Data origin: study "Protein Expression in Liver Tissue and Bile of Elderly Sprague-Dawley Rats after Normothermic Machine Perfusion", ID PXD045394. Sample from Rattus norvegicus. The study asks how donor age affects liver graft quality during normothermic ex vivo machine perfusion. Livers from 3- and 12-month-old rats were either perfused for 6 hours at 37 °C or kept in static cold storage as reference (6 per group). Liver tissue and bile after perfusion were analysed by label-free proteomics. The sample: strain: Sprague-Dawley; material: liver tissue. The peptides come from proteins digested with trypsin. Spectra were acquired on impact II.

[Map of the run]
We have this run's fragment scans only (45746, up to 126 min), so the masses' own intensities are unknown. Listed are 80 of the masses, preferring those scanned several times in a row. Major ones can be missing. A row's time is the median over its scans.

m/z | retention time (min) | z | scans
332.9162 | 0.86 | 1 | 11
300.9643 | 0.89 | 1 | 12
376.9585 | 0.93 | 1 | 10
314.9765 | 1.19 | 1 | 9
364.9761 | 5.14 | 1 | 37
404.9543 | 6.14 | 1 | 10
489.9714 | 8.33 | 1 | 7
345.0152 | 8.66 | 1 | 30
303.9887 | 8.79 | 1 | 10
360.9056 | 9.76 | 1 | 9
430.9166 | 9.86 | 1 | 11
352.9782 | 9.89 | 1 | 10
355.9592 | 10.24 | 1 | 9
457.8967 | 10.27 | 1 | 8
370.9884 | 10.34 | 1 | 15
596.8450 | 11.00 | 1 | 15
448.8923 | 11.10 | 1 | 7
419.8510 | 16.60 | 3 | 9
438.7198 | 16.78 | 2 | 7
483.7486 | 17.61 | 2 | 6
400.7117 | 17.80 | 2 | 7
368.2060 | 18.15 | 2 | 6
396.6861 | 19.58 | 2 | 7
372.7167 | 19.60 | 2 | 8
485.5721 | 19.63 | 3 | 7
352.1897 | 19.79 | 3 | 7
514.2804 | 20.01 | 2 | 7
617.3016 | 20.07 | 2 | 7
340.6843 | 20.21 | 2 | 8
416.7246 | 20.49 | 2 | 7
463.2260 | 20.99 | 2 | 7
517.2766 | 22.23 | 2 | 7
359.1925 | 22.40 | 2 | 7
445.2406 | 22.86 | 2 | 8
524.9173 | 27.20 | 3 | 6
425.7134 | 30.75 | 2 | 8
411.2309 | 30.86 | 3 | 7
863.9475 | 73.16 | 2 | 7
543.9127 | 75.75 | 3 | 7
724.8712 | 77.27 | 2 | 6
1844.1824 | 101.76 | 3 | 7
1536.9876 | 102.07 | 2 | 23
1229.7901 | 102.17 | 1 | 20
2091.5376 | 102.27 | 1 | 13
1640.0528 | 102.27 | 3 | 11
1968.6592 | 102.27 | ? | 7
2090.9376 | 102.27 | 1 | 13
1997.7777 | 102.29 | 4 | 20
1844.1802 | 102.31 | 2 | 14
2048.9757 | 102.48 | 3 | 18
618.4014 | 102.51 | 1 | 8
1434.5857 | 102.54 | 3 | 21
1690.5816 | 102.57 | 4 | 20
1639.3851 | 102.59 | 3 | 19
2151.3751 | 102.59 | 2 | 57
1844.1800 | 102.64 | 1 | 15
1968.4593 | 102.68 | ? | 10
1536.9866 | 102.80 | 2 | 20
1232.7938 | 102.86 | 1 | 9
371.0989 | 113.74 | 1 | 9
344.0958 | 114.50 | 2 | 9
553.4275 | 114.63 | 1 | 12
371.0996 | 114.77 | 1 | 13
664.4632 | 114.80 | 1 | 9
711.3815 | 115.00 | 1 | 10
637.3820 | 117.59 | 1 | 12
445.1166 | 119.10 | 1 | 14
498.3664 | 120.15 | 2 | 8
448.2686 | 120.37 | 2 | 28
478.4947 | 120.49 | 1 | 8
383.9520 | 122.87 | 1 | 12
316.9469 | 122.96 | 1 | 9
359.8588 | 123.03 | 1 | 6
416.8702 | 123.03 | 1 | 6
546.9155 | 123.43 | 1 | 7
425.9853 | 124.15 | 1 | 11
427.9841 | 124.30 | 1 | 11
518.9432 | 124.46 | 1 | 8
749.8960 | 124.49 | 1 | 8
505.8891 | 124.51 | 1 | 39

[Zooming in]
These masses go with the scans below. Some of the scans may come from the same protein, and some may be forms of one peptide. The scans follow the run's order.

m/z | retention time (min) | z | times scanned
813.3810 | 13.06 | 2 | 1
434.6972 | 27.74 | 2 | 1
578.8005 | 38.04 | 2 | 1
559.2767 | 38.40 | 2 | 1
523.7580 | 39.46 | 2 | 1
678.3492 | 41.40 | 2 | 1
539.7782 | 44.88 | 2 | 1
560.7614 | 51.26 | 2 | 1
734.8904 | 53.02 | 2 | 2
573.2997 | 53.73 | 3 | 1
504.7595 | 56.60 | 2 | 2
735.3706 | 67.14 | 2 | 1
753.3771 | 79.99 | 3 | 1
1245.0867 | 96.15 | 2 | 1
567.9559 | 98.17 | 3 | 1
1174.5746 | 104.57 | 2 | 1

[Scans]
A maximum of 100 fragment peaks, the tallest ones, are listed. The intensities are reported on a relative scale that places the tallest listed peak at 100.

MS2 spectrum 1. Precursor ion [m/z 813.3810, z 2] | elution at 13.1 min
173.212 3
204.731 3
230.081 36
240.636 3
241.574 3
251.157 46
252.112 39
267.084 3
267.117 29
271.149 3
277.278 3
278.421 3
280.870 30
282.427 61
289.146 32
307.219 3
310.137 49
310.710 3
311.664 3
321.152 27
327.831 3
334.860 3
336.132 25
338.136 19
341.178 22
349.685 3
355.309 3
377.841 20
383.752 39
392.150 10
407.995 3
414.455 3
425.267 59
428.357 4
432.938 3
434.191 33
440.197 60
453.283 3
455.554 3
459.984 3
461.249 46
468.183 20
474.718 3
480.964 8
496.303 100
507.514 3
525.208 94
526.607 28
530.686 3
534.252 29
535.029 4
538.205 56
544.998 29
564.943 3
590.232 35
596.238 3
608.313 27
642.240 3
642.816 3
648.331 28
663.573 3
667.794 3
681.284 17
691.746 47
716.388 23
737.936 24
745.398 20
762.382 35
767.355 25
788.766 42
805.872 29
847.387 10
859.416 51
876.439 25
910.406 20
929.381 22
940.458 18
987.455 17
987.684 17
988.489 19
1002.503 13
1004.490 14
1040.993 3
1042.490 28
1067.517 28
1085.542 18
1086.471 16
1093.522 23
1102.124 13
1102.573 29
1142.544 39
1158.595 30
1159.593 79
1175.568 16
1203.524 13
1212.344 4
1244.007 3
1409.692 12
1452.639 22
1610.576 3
Possible sequences:
#1 DTNHGPQNHEAHLR (prob. 0.99)
Source protein: Cytosolic 10-formyltetrahydrofolate dehydrogenase (Aldh1l1, P28037)
Peak assignments: 425.27 (y3) | 468.18 (b4) | 496.30 (y4) | 525.21 (b5) | 608.31 (y5-NH3) | 648.33 (y11 2+) | 859.42 (y7-NH3) | 876.44 (y7) | 1004.49 (y8) | 1158.60 (y10) | 1409.69 (y12)

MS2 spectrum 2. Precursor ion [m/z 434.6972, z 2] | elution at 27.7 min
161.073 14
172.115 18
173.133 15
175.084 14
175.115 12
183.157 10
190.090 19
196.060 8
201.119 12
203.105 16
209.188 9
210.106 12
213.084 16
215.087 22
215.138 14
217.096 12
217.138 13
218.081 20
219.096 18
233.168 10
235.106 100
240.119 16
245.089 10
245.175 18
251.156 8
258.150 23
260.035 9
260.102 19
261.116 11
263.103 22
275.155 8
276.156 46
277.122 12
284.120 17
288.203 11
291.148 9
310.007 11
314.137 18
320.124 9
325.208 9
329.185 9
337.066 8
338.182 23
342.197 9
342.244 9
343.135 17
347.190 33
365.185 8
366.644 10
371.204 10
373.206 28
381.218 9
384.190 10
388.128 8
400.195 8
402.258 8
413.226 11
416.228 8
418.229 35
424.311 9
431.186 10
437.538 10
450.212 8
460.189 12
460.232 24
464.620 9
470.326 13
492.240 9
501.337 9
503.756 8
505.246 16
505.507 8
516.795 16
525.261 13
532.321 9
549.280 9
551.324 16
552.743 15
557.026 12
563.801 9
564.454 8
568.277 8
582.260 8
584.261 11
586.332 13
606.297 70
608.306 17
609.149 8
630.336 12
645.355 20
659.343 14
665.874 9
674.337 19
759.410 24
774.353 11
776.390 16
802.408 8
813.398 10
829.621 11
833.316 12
Possible sequences:
#1 DFGMAAEK (prob. 0.98)
Source protein: Propionyl-CoA carboxylase beta chain, mitochondrial (Pccb, P07633)
Peak assignments: 235.11 (a2) | 245.09 (b2-H2O) | 263.10 (b2) | 276.16 (y2) | 320.12 (b3) | 329.19 (y3-H2O) | 347.19 (y3) | 418.23 (y4) | 606.30 (y6)

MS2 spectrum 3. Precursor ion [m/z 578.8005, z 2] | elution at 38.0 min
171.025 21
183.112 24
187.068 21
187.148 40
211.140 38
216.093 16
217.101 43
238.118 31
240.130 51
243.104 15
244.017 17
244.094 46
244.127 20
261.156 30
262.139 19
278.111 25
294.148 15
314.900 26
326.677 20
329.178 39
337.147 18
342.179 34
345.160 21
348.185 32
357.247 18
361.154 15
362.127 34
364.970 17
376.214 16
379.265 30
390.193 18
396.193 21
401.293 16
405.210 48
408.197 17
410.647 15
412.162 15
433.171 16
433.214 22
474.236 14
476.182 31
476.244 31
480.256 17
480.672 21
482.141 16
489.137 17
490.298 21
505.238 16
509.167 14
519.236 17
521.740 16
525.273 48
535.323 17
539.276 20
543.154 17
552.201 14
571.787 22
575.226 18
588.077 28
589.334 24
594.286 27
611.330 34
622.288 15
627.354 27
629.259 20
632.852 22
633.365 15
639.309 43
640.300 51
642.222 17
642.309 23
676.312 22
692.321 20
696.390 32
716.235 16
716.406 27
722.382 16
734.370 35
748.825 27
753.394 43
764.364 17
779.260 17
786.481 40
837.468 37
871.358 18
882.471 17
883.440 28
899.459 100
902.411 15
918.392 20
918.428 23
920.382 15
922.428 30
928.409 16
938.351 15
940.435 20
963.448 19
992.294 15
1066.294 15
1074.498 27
Possible sequences:
#1 GTVFINTYNK (prob. 0.99)
Source protein: Cytosolic 10-formyltetrahydrofolate dehydrogenase (Aldh1l1, P28037)
Peak assignments: 240.13 (b3-H2O) | 244.13 (y2-NH3) | 261.16 (y2) | 405.21 (b4) | 525.27 (y4) | 622.29 (y5-NH3) | 639.31 (y5) | 899.46 (y7)

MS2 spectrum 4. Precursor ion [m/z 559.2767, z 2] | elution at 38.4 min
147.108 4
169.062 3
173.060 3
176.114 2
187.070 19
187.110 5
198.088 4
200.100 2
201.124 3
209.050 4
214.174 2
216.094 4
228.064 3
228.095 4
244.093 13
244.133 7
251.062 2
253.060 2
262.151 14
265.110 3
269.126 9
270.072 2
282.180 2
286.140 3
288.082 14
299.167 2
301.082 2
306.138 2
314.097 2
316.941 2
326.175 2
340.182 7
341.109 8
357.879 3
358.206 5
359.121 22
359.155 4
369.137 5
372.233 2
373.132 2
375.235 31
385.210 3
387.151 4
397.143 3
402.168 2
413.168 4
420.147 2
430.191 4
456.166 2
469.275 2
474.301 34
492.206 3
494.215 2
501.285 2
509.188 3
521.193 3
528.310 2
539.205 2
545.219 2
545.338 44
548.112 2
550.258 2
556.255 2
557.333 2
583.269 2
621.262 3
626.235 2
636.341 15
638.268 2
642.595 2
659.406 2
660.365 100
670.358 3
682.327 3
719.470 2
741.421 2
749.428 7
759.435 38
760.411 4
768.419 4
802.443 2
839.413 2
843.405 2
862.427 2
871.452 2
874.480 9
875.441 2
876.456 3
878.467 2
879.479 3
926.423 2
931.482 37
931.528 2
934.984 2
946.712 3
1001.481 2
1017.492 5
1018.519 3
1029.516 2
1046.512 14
Possible sequences:
#1 ADGDVDAVLSR (prob. 0.99)
Source protein: Cytosolic 10-formyltetrahydrofolate dehydrogenase (Aldh1l1, P28037)
Peak assignments: 169.06 (b2-H2O) | 187.07 (b2) | 201.12 (int LS) | 216.09 (a3) | 244.09 (b3) | 262.15 (y2) | 286.14 (int VDA) | 288.08 (int DGD) | 341.11 (b4-H2O) | 358.21 (y3-NH3) | 359.12 (b4) | 375.24 (y3) | 385.21 (int VDAV) | 387.15 (int DGDV) | 474.30 (y4) | 528.31 (y5-NH3) | 545.34 (y5) | 626.24 (b7-H2O) | 660.37 (y6) | 741.42 (y7-H2O) | 759.44 (y7) | 931.48 (y9) | 1046.51 (y10)

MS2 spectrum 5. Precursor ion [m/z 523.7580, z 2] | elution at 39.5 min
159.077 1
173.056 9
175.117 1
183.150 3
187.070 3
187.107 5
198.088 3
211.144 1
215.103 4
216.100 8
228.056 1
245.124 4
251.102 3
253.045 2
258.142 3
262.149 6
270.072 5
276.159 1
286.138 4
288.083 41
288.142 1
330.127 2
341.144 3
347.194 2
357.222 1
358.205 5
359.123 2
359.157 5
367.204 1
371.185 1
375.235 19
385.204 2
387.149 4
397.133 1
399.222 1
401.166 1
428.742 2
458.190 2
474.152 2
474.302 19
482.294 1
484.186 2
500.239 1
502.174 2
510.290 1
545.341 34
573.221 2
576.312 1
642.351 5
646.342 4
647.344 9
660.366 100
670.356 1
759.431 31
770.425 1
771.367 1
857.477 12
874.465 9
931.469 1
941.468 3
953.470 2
Relative to scan 4, the neutral mass is about 71.04 Da lighter. The peaks in common include scan 4's y2, y3, y4, y5, y6, y7 and y9. Shifted by that mass: that scan's b3 to 173.06 (b2 here), b4 to 288.08 (b3 here).
Possible sequences:
#1 DGDVDAVLSR (prob. 0.99)
Source protein: Cytosolic 10-formyltetrahydrofolate dehydrogenase (Aldh1l1, P28037)
Peak assignments: 159.08 (int DA-CO) | 173.06 (b2) | 175.12 (y1) | 187.07 (int DA) | 187.11 (int DV-CO) | 215.10 (int DV) | 245.12 (y2-NH3) | 262.15 (y2) | 270.07 (b3-H2O) | 286.14 (int VDA) | 288.08 (b3) | 330.13 (int DVD) | 357.22 (y3-H2O) | 358.21 (y3-NH3) | 359.16 (a4) | 375.24 (y3) | 385.20 (int VDAV) | 387.15 (b4) | 399.22 (int DAVL) | 401.17 (int DVDA) | 474.30 (y4) | 502.17 (b5) | 545.34 (y5) | 573.22 (b6) | 642.35 (y6-H2O) | 660.37 (y6) | 759.43 (y7) | 874.47 (y8) | 931.47 (y9)

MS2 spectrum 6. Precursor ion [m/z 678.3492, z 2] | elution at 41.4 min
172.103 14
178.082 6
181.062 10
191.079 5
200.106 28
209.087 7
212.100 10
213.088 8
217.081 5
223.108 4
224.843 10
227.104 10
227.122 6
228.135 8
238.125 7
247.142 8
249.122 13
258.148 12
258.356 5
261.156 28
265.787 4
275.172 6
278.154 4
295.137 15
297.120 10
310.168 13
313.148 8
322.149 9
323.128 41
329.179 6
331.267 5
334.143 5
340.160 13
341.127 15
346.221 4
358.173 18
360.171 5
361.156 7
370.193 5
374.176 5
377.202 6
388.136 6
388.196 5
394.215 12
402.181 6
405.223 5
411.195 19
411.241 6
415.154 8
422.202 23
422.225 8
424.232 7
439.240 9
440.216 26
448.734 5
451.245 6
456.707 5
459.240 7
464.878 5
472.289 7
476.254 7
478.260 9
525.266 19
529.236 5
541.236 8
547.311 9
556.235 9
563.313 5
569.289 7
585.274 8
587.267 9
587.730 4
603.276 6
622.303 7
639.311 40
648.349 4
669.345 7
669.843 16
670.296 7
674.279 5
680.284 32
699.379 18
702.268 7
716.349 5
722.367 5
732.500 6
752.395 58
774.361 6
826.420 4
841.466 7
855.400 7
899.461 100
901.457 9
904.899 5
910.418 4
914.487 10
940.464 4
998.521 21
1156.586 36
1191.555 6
Against scan 3, the neutral mass is about 199.10 Da heavier. Recurring here: scan 3's y2, y4, y5 and y7.
Possible sequences:
#1 QAGTVFINTYNK (prob. 0.99)
Source protein: Cytosolic 10-formyltetrahydrofolate dehydrogenase (Aldh1l1, P28037)
Peak assignments: 200.11 (b2) | 261.16 (y2) | 340.16 (b4-H2O) | 358.17 (b4) | 440.22 (b5-NH3) | 476.25 (int FINT) | 525.27 (y4) | 639.31 (y5) | 669.35 (precursor-H2O 2+) | 669.84 (precursor-NH3 2+) | 699.38 (b7-H2O) | 752.40 (y6) | 899.46 (y7)

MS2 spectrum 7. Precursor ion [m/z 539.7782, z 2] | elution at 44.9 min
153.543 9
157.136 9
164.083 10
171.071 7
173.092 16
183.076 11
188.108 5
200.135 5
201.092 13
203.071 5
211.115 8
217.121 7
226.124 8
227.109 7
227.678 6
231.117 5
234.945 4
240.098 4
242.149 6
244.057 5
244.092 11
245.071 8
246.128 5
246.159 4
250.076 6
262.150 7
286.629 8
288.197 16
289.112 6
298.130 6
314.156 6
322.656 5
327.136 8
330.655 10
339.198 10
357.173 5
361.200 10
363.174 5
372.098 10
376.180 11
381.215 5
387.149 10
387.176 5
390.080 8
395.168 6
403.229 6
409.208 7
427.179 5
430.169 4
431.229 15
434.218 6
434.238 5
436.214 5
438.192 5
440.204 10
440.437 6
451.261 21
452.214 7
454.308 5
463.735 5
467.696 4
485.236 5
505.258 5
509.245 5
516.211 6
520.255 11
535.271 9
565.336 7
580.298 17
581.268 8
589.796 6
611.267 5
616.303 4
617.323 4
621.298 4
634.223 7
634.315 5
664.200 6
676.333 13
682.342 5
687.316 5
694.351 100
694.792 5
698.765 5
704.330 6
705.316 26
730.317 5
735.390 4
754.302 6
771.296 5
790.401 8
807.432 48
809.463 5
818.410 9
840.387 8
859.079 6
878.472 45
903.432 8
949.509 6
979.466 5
Possible sequences:
#1 EAALNEYLR (prob. 0.99)
Source protein: Cytosolic 10-formyltetrahydrofolate dehydrogenase (Aldh1l1, P28037)
Peak assignments: 173.09 (a2) | 183.08 (b2-H2O) | 357.17 (int LNE) | 431.23 (y7-NH3 2+) | 434.24 (y3-NH3) | 451.26 (y3) | 611.27 (b6-NH3) | 676.33 (y5-H2O) | 694.35 (y5) | 790.40 (y6-NH3) | 807.43 (y6) | 878.47 (y7) | 949.51 (y8)

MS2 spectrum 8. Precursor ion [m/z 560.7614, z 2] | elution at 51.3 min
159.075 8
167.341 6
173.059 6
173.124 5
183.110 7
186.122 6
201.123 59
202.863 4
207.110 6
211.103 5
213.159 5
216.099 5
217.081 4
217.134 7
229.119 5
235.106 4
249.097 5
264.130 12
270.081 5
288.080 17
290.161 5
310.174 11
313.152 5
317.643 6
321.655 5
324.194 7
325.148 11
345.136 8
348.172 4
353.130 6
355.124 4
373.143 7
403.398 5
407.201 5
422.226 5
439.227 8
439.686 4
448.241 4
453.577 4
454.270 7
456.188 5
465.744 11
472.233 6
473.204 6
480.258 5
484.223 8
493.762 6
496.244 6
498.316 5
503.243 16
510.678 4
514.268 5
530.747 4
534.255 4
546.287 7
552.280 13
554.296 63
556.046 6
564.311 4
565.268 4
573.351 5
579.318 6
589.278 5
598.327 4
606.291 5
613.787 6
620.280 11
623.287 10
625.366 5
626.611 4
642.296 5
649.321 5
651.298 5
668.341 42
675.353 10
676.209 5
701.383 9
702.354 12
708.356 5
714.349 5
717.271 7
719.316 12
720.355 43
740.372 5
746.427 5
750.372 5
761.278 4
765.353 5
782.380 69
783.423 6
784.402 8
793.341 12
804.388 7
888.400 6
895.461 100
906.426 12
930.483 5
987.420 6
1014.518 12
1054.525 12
Possible sequences:
#1 DGDIVDVMEK (prob. 0.45)
Source protein: RCG57450 (rCG_57450, A6JH59), if the peptide is right
Peak assignments: 173.06 (b2) | 288.08 (b3) | 407.20 (y3) | 503.24 (y9 2+) | 702.35 (y6-H2O) | 720.36 (y6)

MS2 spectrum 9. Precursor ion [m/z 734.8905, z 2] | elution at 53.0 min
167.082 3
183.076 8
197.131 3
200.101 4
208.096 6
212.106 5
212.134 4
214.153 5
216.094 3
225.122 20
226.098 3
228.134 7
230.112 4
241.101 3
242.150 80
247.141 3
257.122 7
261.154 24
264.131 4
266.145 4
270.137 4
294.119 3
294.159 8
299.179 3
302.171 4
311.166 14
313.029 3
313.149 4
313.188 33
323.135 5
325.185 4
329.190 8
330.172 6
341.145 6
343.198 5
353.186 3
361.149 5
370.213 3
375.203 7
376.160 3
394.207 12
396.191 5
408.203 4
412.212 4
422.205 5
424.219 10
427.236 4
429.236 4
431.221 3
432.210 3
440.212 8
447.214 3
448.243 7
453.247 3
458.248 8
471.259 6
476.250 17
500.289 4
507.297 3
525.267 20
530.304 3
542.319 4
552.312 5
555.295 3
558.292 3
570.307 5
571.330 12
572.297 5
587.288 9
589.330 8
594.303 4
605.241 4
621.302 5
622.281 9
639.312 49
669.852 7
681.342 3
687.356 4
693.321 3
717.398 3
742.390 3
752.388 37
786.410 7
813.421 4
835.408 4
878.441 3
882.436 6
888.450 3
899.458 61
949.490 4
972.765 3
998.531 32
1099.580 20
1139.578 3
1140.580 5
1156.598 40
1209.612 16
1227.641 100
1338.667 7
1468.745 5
Compared with scan 6, the neutral mass is about 113.08 Da heavier. Recurring here: that scan's y2, y4, y5, y6 and y7. Moved by the same mass: that scan's b2 to 313.19 (b3 here), b4 to 471.26 (b5 here).
Possible sequences:
#1 LQAGTVFINTYNK (prob. 0.99)
Source protein: Cytosolic 10-formyltetrahydrofolate dehydrogenase (Aldh1l1, P28037)
Peak assignments: 200.10 (int QA) | 214.15 (a2) | 225.12 (b2-NH3) | 228.13 (int IN) | 230.11 (int AGT) | 242.15 (b2) | 261.15 (y2) | 313.19 (b3) | 353.19 (b4-NH3) | 370.21 (b4) | 375.20 (int FIN) | 424.22 (y3) | 453.25 (b5-H2O) | 471.26 (b5) | 476.25 (int FINT) | 525.27 (y4) | 552.31 (b6-H2O) | 621.30 (y5-H2O) | 622.28 (y5-NH3) | 639.31 (y5) | 717.40 (b7) | 752.39 (y6) | 882.44 (y7-NH3) | 899.46 (y7) | 998.53 (y8) | 1099.58 (y9) | 1139.58 (y10-NH3) | 1140.58 (y10-NH3 isotope) | 1156.60 (y10) | 1209.61 (y11-H2O) | 1227.64 (y11) | 1338.67 (y12-NH3)

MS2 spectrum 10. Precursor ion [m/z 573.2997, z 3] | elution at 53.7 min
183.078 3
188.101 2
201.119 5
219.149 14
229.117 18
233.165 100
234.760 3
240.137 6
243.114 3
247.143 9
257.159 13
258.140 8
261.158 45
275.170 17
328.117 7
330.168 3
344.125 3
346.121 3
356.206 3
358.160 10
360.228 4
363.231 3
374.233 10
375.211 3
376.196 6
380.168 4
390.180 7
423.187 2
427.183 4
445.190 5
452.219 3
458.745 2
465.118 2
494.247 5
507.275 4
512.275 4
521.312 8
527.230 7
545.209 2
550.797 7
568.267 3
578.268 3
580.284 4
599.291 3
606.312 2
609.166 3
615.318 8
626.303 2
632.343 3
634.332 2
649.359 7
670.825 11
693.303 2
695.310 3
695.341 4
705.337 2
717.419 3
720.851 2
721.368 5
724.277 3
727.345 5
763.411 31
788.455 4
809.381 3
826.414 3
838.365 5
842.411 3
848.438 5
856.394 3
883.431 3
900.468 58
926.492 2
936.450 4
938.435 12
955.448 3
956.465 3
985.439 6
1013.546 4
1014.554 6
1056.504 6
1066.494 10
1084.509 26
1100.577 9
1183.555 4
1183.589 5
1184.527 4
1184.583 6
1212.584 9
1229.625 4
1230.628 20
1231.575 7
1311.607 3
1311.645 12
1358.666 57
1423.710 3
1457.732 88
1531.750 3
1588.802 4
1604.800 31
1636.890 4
Possible sequences:
#1 LFVEESIHNQFVQK (prob. 0.99)
Source protein: Cytosolic 10-formyltetrahydrofolate dehydrogenase (Aldh1l1, P28037)
Peak assignments: 219.15 (int FV-CO) | 229.12 (int VE) | 233.17 (a2) | 247.14 (int FV) | 257.16 (y2-H2O) | 258.14 (y2-NH3) | 261.16 (b2) | 275.17 (y2) | 346.12 (int EES) | 358.16 (int VEE) | 360.23 (b3) | 374.23 (y3) | 380.17 (int HNQ) | 445.19 (int VEES) | 507.28 (y8 2+) | 521.31 (y4) | 527.23 (int HNQF) | 550.80 (y9 2+) | 599.29 (b10 2+) | 606.31 (y10-H2O 2+) | 615.32 (y10 2+) | 632.34 (y5-NH3) | 649.36 (y5) | 670.83 (y11-H2O 2+) | 705.34 (b6) | 720.85 (y12-NH3 2+) | 763.41 (y6) | 883.43 (y7-NH3) | 900.47 (y7) | 1013.55 (y8) | 1100.58 (y9) | 1212.58 (y10-NH3) | 1229.63 (y10) | 1358.67 (y11) | 1457.73 (y12) | 1604.80 (y13)

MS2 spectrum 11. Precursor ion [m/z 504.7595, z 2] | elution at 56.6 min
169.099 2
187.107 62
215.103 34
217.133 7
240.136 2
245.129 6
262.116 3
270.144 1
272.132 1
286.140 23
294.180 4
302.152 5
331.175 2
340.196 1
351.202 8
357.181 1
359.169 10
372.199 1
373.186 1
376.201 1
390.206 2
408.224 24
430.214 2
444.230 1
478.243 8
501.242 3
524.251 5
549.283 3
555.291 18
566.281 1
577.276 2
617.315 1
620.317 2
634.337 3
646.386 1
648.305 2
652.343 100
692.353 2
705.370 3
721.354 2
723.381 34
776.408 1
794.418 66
Possible sequences:
#1 DVAAPFGGFK (prob. 0.99)
Source protein: Cytosolic 10-formyltetrahydrofolate dehydrogenase (Aldh1l1, P28037)
Peak assignments: 187.11 (a2) | 215.10 (b2) | 217.13 (int PF-CO) | 240.14 (int AAP) | 245.13 (int PF) | 262.12 (int FGG) | 286.14 (b3) | 294.18 (y2) | 351.20 (y3) | 357.18 (b4) | 359.17 (int PFGG) | 373.19 (int APFG) | 408.22 (y4) | 555.29 (y5) | 652.34 (y6) | 723.38 (y7) | 794.42 (y8)

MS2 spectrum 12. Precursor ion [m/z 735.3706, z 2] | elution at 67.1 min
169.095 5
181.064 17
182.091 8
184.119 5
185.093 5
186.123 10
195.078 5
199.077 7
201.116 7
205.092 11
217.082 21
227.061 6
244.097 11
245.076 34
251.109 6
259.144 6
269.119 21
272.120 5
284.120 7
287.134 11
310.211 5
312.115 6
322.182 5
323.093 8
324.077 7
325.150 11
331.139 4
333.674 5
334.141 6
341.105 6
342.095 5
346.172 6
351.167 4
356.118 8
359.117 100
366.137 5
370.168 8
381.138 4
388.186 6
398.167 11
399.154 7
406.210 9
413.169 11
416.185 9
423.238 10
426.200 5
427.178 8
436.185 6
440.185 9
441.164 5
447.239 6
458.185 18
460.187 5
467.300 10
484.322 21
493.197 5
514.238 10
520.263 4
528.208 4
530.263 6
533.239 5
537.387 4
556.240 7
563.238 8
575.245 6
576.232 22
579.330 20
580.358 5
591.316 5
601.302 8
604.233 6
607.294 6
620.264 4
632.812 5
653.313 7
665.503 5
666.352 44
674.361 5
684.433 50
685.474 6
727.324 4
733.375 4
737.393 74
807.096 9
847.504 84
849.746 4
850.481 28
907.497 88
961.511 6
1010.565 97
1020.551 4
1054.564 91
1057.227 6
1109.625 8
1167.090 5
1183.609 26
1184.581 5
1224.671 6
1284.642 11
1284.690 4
Possible sequences:
#1 NATEFGLASGVFTR (prob. 0.99)
Source protein: Cytosolic 10-formyltetrahydrofolate dehydrogenase (Aldh1l1, P28037)
Peak assignments: 259.14 (a3) | 287.13 (b3) | 334.14 (int EFG) | 398.17 (b4-H2O) | 399.15 (b4-NH3) | 406.21 (y3-NH3) | 416.19 (b4) | 423.24 (y3) | 563.24 (b5) | 579.33 (y5) | 620.26 (b6) | 666.35 (y6) | 737.39 (y7) | 850.48 (y8) | 907.50 (y9) | 1054.56 (y10) | 1183.61 (y11) | 1284.64 (y12)

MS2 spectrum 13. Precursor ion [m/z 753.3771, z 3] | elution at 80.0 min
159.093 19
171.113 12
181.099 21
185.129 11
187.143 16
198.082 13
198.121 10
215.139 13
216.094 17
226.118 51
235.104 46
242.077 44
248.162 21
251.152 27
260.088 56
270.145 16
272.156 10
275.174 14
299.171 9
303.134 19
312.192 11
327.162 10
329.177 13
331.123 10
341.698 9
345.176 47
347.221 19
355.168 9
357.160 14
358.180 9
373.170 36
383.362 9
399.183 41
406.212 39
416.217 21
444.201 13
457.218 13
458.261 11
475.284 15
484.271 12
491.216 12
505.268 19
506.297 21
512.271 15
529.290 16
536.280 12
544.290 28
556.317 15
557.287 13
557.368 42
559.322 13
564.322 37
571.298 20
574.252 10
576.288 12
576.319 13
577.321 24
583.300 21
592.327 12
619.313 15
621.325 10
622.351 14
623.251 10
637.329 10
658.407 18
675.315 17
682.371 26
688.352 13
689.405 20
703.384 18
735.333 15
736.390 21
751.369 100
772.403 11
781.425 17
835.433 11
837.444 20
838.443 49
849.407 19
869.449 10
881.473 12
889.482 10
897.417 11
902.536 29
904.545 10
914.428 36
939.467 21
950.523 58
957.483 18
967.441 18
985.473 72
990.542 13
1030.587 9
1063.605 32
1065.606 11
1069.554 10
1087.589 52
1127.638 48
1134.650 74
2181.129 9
Possible sequences:
#1 HLLGDTNYAWPTAEIAVMGAK (prob. 0.99)
Source protein: Propionyl-CoA carboxylase beta chain, mitochondrial (Pccb, P07633)
Peak assignments: 159.09 (immonium W) | 251.15 (b2) | 270.15 (int PTA) | 275.17 (y3) | 331.12 (int DTN) | 406.21 (y4) | 512.27 (int PTAEI) | 536.28 (b5) | 544.29 (y11 2+) | 576.32 (y6) | 619.31 (b6-H2O) | 637.33 (b6) | 689.41 (y7) | 751.37 (b7) | 889.48 (y9) | 897.42 (b8-NH3) | 914.43 (b8) | 957.48 (a9) | 985.47 (b9) | 990.54 (y10) | 1069.55 (y11-H2O) | 1087.59 (y11)

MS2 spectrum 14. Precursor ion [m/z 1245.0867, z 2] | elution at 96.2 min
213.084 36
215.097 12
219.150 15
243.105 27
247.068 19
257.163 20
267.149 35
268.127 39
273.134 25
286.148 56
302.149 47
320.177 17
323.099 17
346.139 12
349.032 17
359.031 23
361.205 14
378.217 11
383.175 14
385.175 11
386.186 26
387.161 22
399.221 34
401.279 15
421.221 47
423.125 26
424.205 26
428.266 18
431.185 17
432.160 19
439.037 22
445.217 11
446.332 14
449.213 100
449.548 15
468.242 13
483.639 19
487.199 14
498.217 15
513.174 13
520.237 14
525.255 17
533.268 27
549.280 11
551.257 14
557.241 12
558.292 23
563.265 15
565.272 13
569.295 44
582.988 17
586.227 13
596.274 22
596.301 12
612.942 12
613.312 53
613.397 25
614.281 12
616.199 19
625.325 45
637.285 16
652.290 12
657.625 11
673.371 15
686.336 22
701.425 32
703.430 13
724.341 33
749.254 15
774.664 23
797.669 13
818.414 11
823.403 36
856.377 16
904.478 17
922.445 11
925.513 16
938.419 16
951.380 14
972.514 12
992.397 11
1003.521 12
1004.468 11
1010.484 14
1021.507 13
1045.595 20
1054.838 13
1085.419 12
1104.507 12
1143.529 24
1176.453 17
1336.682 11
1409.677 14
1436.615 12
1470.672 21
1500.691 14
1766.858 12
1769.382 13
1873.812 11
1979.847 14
Possible sequences:
#1 PGFFFQPTVFTDVEDHMYIAK (prob. 0.25)
Source protein: Cytosolic 10-formyltetrahydrofolate dehydrogenase (Aldh1l1, P28037), if the peptide is right
Peak assignments: 302.15 (b3) | 421.22 (a4) | 449.21 (b4) | 596.27 (b5) | 625.33 (y5) | 652.29 (y11-H2O 2+) | 724.34 (b6) | 922.45 (b8) | 1004.47 (b9-NH3) | 1021.51 (b9)

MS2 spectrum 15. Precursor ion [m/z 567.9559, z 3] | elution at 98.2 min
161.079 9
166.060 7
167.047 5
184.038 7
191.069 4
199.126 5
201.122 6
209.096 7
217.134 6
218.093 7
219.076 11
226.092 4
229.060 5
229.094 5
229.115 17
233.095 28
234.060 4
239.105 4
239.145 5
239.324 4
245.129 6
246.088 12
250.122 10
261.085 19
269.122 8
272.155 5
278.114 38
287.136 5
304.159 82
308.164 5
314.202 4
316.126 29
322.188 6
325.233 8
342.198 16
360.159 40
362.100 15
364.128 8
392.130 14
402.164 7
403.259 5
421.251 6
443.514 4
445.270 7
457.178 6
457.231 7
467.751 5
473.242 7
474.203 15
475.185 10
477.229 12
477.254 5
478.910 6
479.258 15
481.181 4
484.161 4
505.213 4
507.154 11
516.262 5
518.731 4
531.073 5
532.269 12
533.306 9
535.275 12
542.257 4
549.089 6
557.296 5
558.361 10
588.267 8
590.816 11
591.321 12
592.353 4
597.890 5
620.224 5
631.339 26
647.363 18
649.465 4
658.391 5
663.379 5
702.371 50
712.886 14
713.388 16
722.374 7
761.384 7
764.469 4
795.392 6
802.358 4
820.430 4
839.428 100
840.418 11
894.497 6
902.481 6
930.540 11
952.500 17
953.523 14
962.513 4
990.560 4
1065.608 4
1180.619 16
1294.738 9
Possible sequences:
#1 YNMLDIIHAVIDER (prob. 0.99)
Source protein: Propionyl-CoA carboxylase beta chain, mitochondrial (Pccb, P07633)
Peak assignments: 201.12 (int LD-CO) | 217.13 (int ML-CO) | 218.09 (int NM-CO) | 229.12 (int LD) | 245.13 (int ML) | 246.09 (int NM) | 250.12 (a2) | 261.09 (b2-NH3) | 278.11 (b2) | 287.14 (y2-NH3) | 304.16 (y2) | 322.19 (int IHA) | 342.20 (int LDI) | 360.16 (int MLD) | 392.13 (b3-NH3) | 402.16 (y3-NH3) | 421.25 (int IHAV) | 467.75 (y8-H2O 2+) | 473.24 (int MLDI) | 474.20 (int NMLD) | 479.26 (int DIIH) | 505.21 (b4-NH3) | 532.27 (y4) | 533.31 (y9 2+) | 590.82 (y10 2+) | 591.32 (y10 2+ isotope) | 631.34 (y5) | 647.36 (y11 2+) | 702.37 (y6) | 712.89 (y12 2+) | 713.39 (y12 2+ isotope) | 761.38 (y13-NH3 2+) | 839.43 (y7) | 1065.61 (y9) | 1180.62 (y10)

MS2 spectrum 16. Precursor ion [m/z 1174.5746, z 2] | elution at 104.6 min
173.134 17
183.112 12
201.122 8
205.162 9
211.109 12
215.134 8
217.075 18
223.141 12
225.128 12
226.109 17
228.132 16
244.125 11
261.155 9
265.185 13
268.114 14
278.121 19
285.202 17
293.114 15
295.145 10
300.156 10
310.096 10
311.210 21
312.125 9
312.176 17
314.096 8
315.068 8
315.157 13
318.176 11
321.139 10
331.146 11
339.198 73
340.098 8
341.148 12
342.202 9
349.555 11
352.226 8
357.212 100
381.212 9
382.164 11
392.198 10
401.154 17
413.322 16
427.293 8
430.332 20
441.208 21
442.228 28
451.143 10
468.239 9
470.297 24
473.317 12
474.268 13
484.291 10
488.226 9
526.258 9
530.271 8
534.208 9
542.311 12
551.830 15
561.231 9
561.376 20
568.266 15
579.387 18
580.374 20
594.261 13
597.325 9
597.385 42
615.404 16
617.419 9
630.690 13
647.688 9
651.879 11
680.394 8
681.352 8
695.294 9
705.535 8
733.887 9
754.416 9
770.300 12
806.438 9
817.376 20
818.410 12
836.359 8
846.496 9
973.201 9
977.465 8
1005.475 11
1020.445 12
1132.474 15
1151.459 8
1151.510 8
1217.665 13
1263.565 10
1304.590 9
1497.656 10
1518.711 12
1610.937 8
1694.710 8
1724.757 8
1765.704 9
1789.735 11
Possible sequences:
#1 (carb)-ISLLLDPGSFLESDMFVEHR (prob. 0.25)
Source protein: Propionyl-CoA carboxylase beta chain, mitochondrial (Pccb, P07633), if the peptide is right
Peak assignments: 244.13 (b2) | 312.18 (y2) | 339.20 (b3-H2O) | 342.20 (int LLD) | 357.21 (b3) | 427.29 (int SLLL) | 470.30 (b4) | 680.39 (b6-H2O) | 817.38 (y14-NH3 2+) | 818.41 (y6) | 1020.45 (y8) | 1132.47 (y9-NH3)

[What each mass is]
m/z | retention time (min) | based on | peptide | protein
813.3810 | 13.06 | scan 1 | DTNHGPQNHEAHLR | Aldh1l1
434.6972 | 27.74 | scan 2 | DFGMAAEK | Pccb
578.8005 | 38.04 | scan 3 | GTVFINTYNK | Aldh1l1
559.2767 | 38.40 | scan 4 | ADGDVDAVLSR | Aldh1l1
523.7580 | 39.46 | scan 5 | DGDVDAVLSR | Aldh1l1
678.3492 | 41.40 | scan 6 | QAGTVFINTYNK | Aldh1l1
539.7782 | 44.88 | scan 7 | EAALNEYLR | Aldh1l1
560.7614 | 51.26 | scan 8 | DGDIVDVMEK (only a guess) | RCG57450 (A6JH59), if the peptide is right
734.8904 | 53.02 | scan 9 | LQAGTVFINTYNK | Aldh1l1
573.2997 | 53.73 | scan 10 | LFVEESIHNQFVQK | Aldh1l1
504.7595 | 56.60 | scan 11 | DVAAPFGGFK | Aldh1l1
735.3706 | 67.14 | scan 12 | NATEFGLASGVFTR | Aldh1l1
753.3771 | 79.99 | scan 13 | HLLGDTNYAWPTAEIAVMGAK | Pccb
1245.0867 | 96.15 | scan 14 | PGFFFQPTVFTDVEDHMYIAK (only a guess) | Aldh1l1, if the peptide is right
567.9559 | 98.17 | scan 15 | YNMLDIIHAVIDER | Pccb
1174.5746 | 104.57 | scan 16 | (carb)-ISLLLDPGSFLESDMFVEHR (only a guess) | Pccb, if the peptide is right

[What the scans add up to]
- Scans 1, 3, 4, 5, 6, 7, 9, 10, 11 and 12: 10 peptides of Cytosolic 10-formyltetrahydrofolate dehydrogenase (Aldh1l1, P28037). These scans cover residues 713-726, 743-756, 816-826, 828-841, 853-865, 867-876 and 886-894 of its 902 residues. Scan 14 may belong here too.
- Scans 2, 13 and 15: 3 peptides of Propionyl-CoA carboxylase beta chain, mitochondrial (Pccb, P07633). These scans cover residues 94-101, 316-329 and 448-468 of its 541 residues. Scan 16 may belong here too.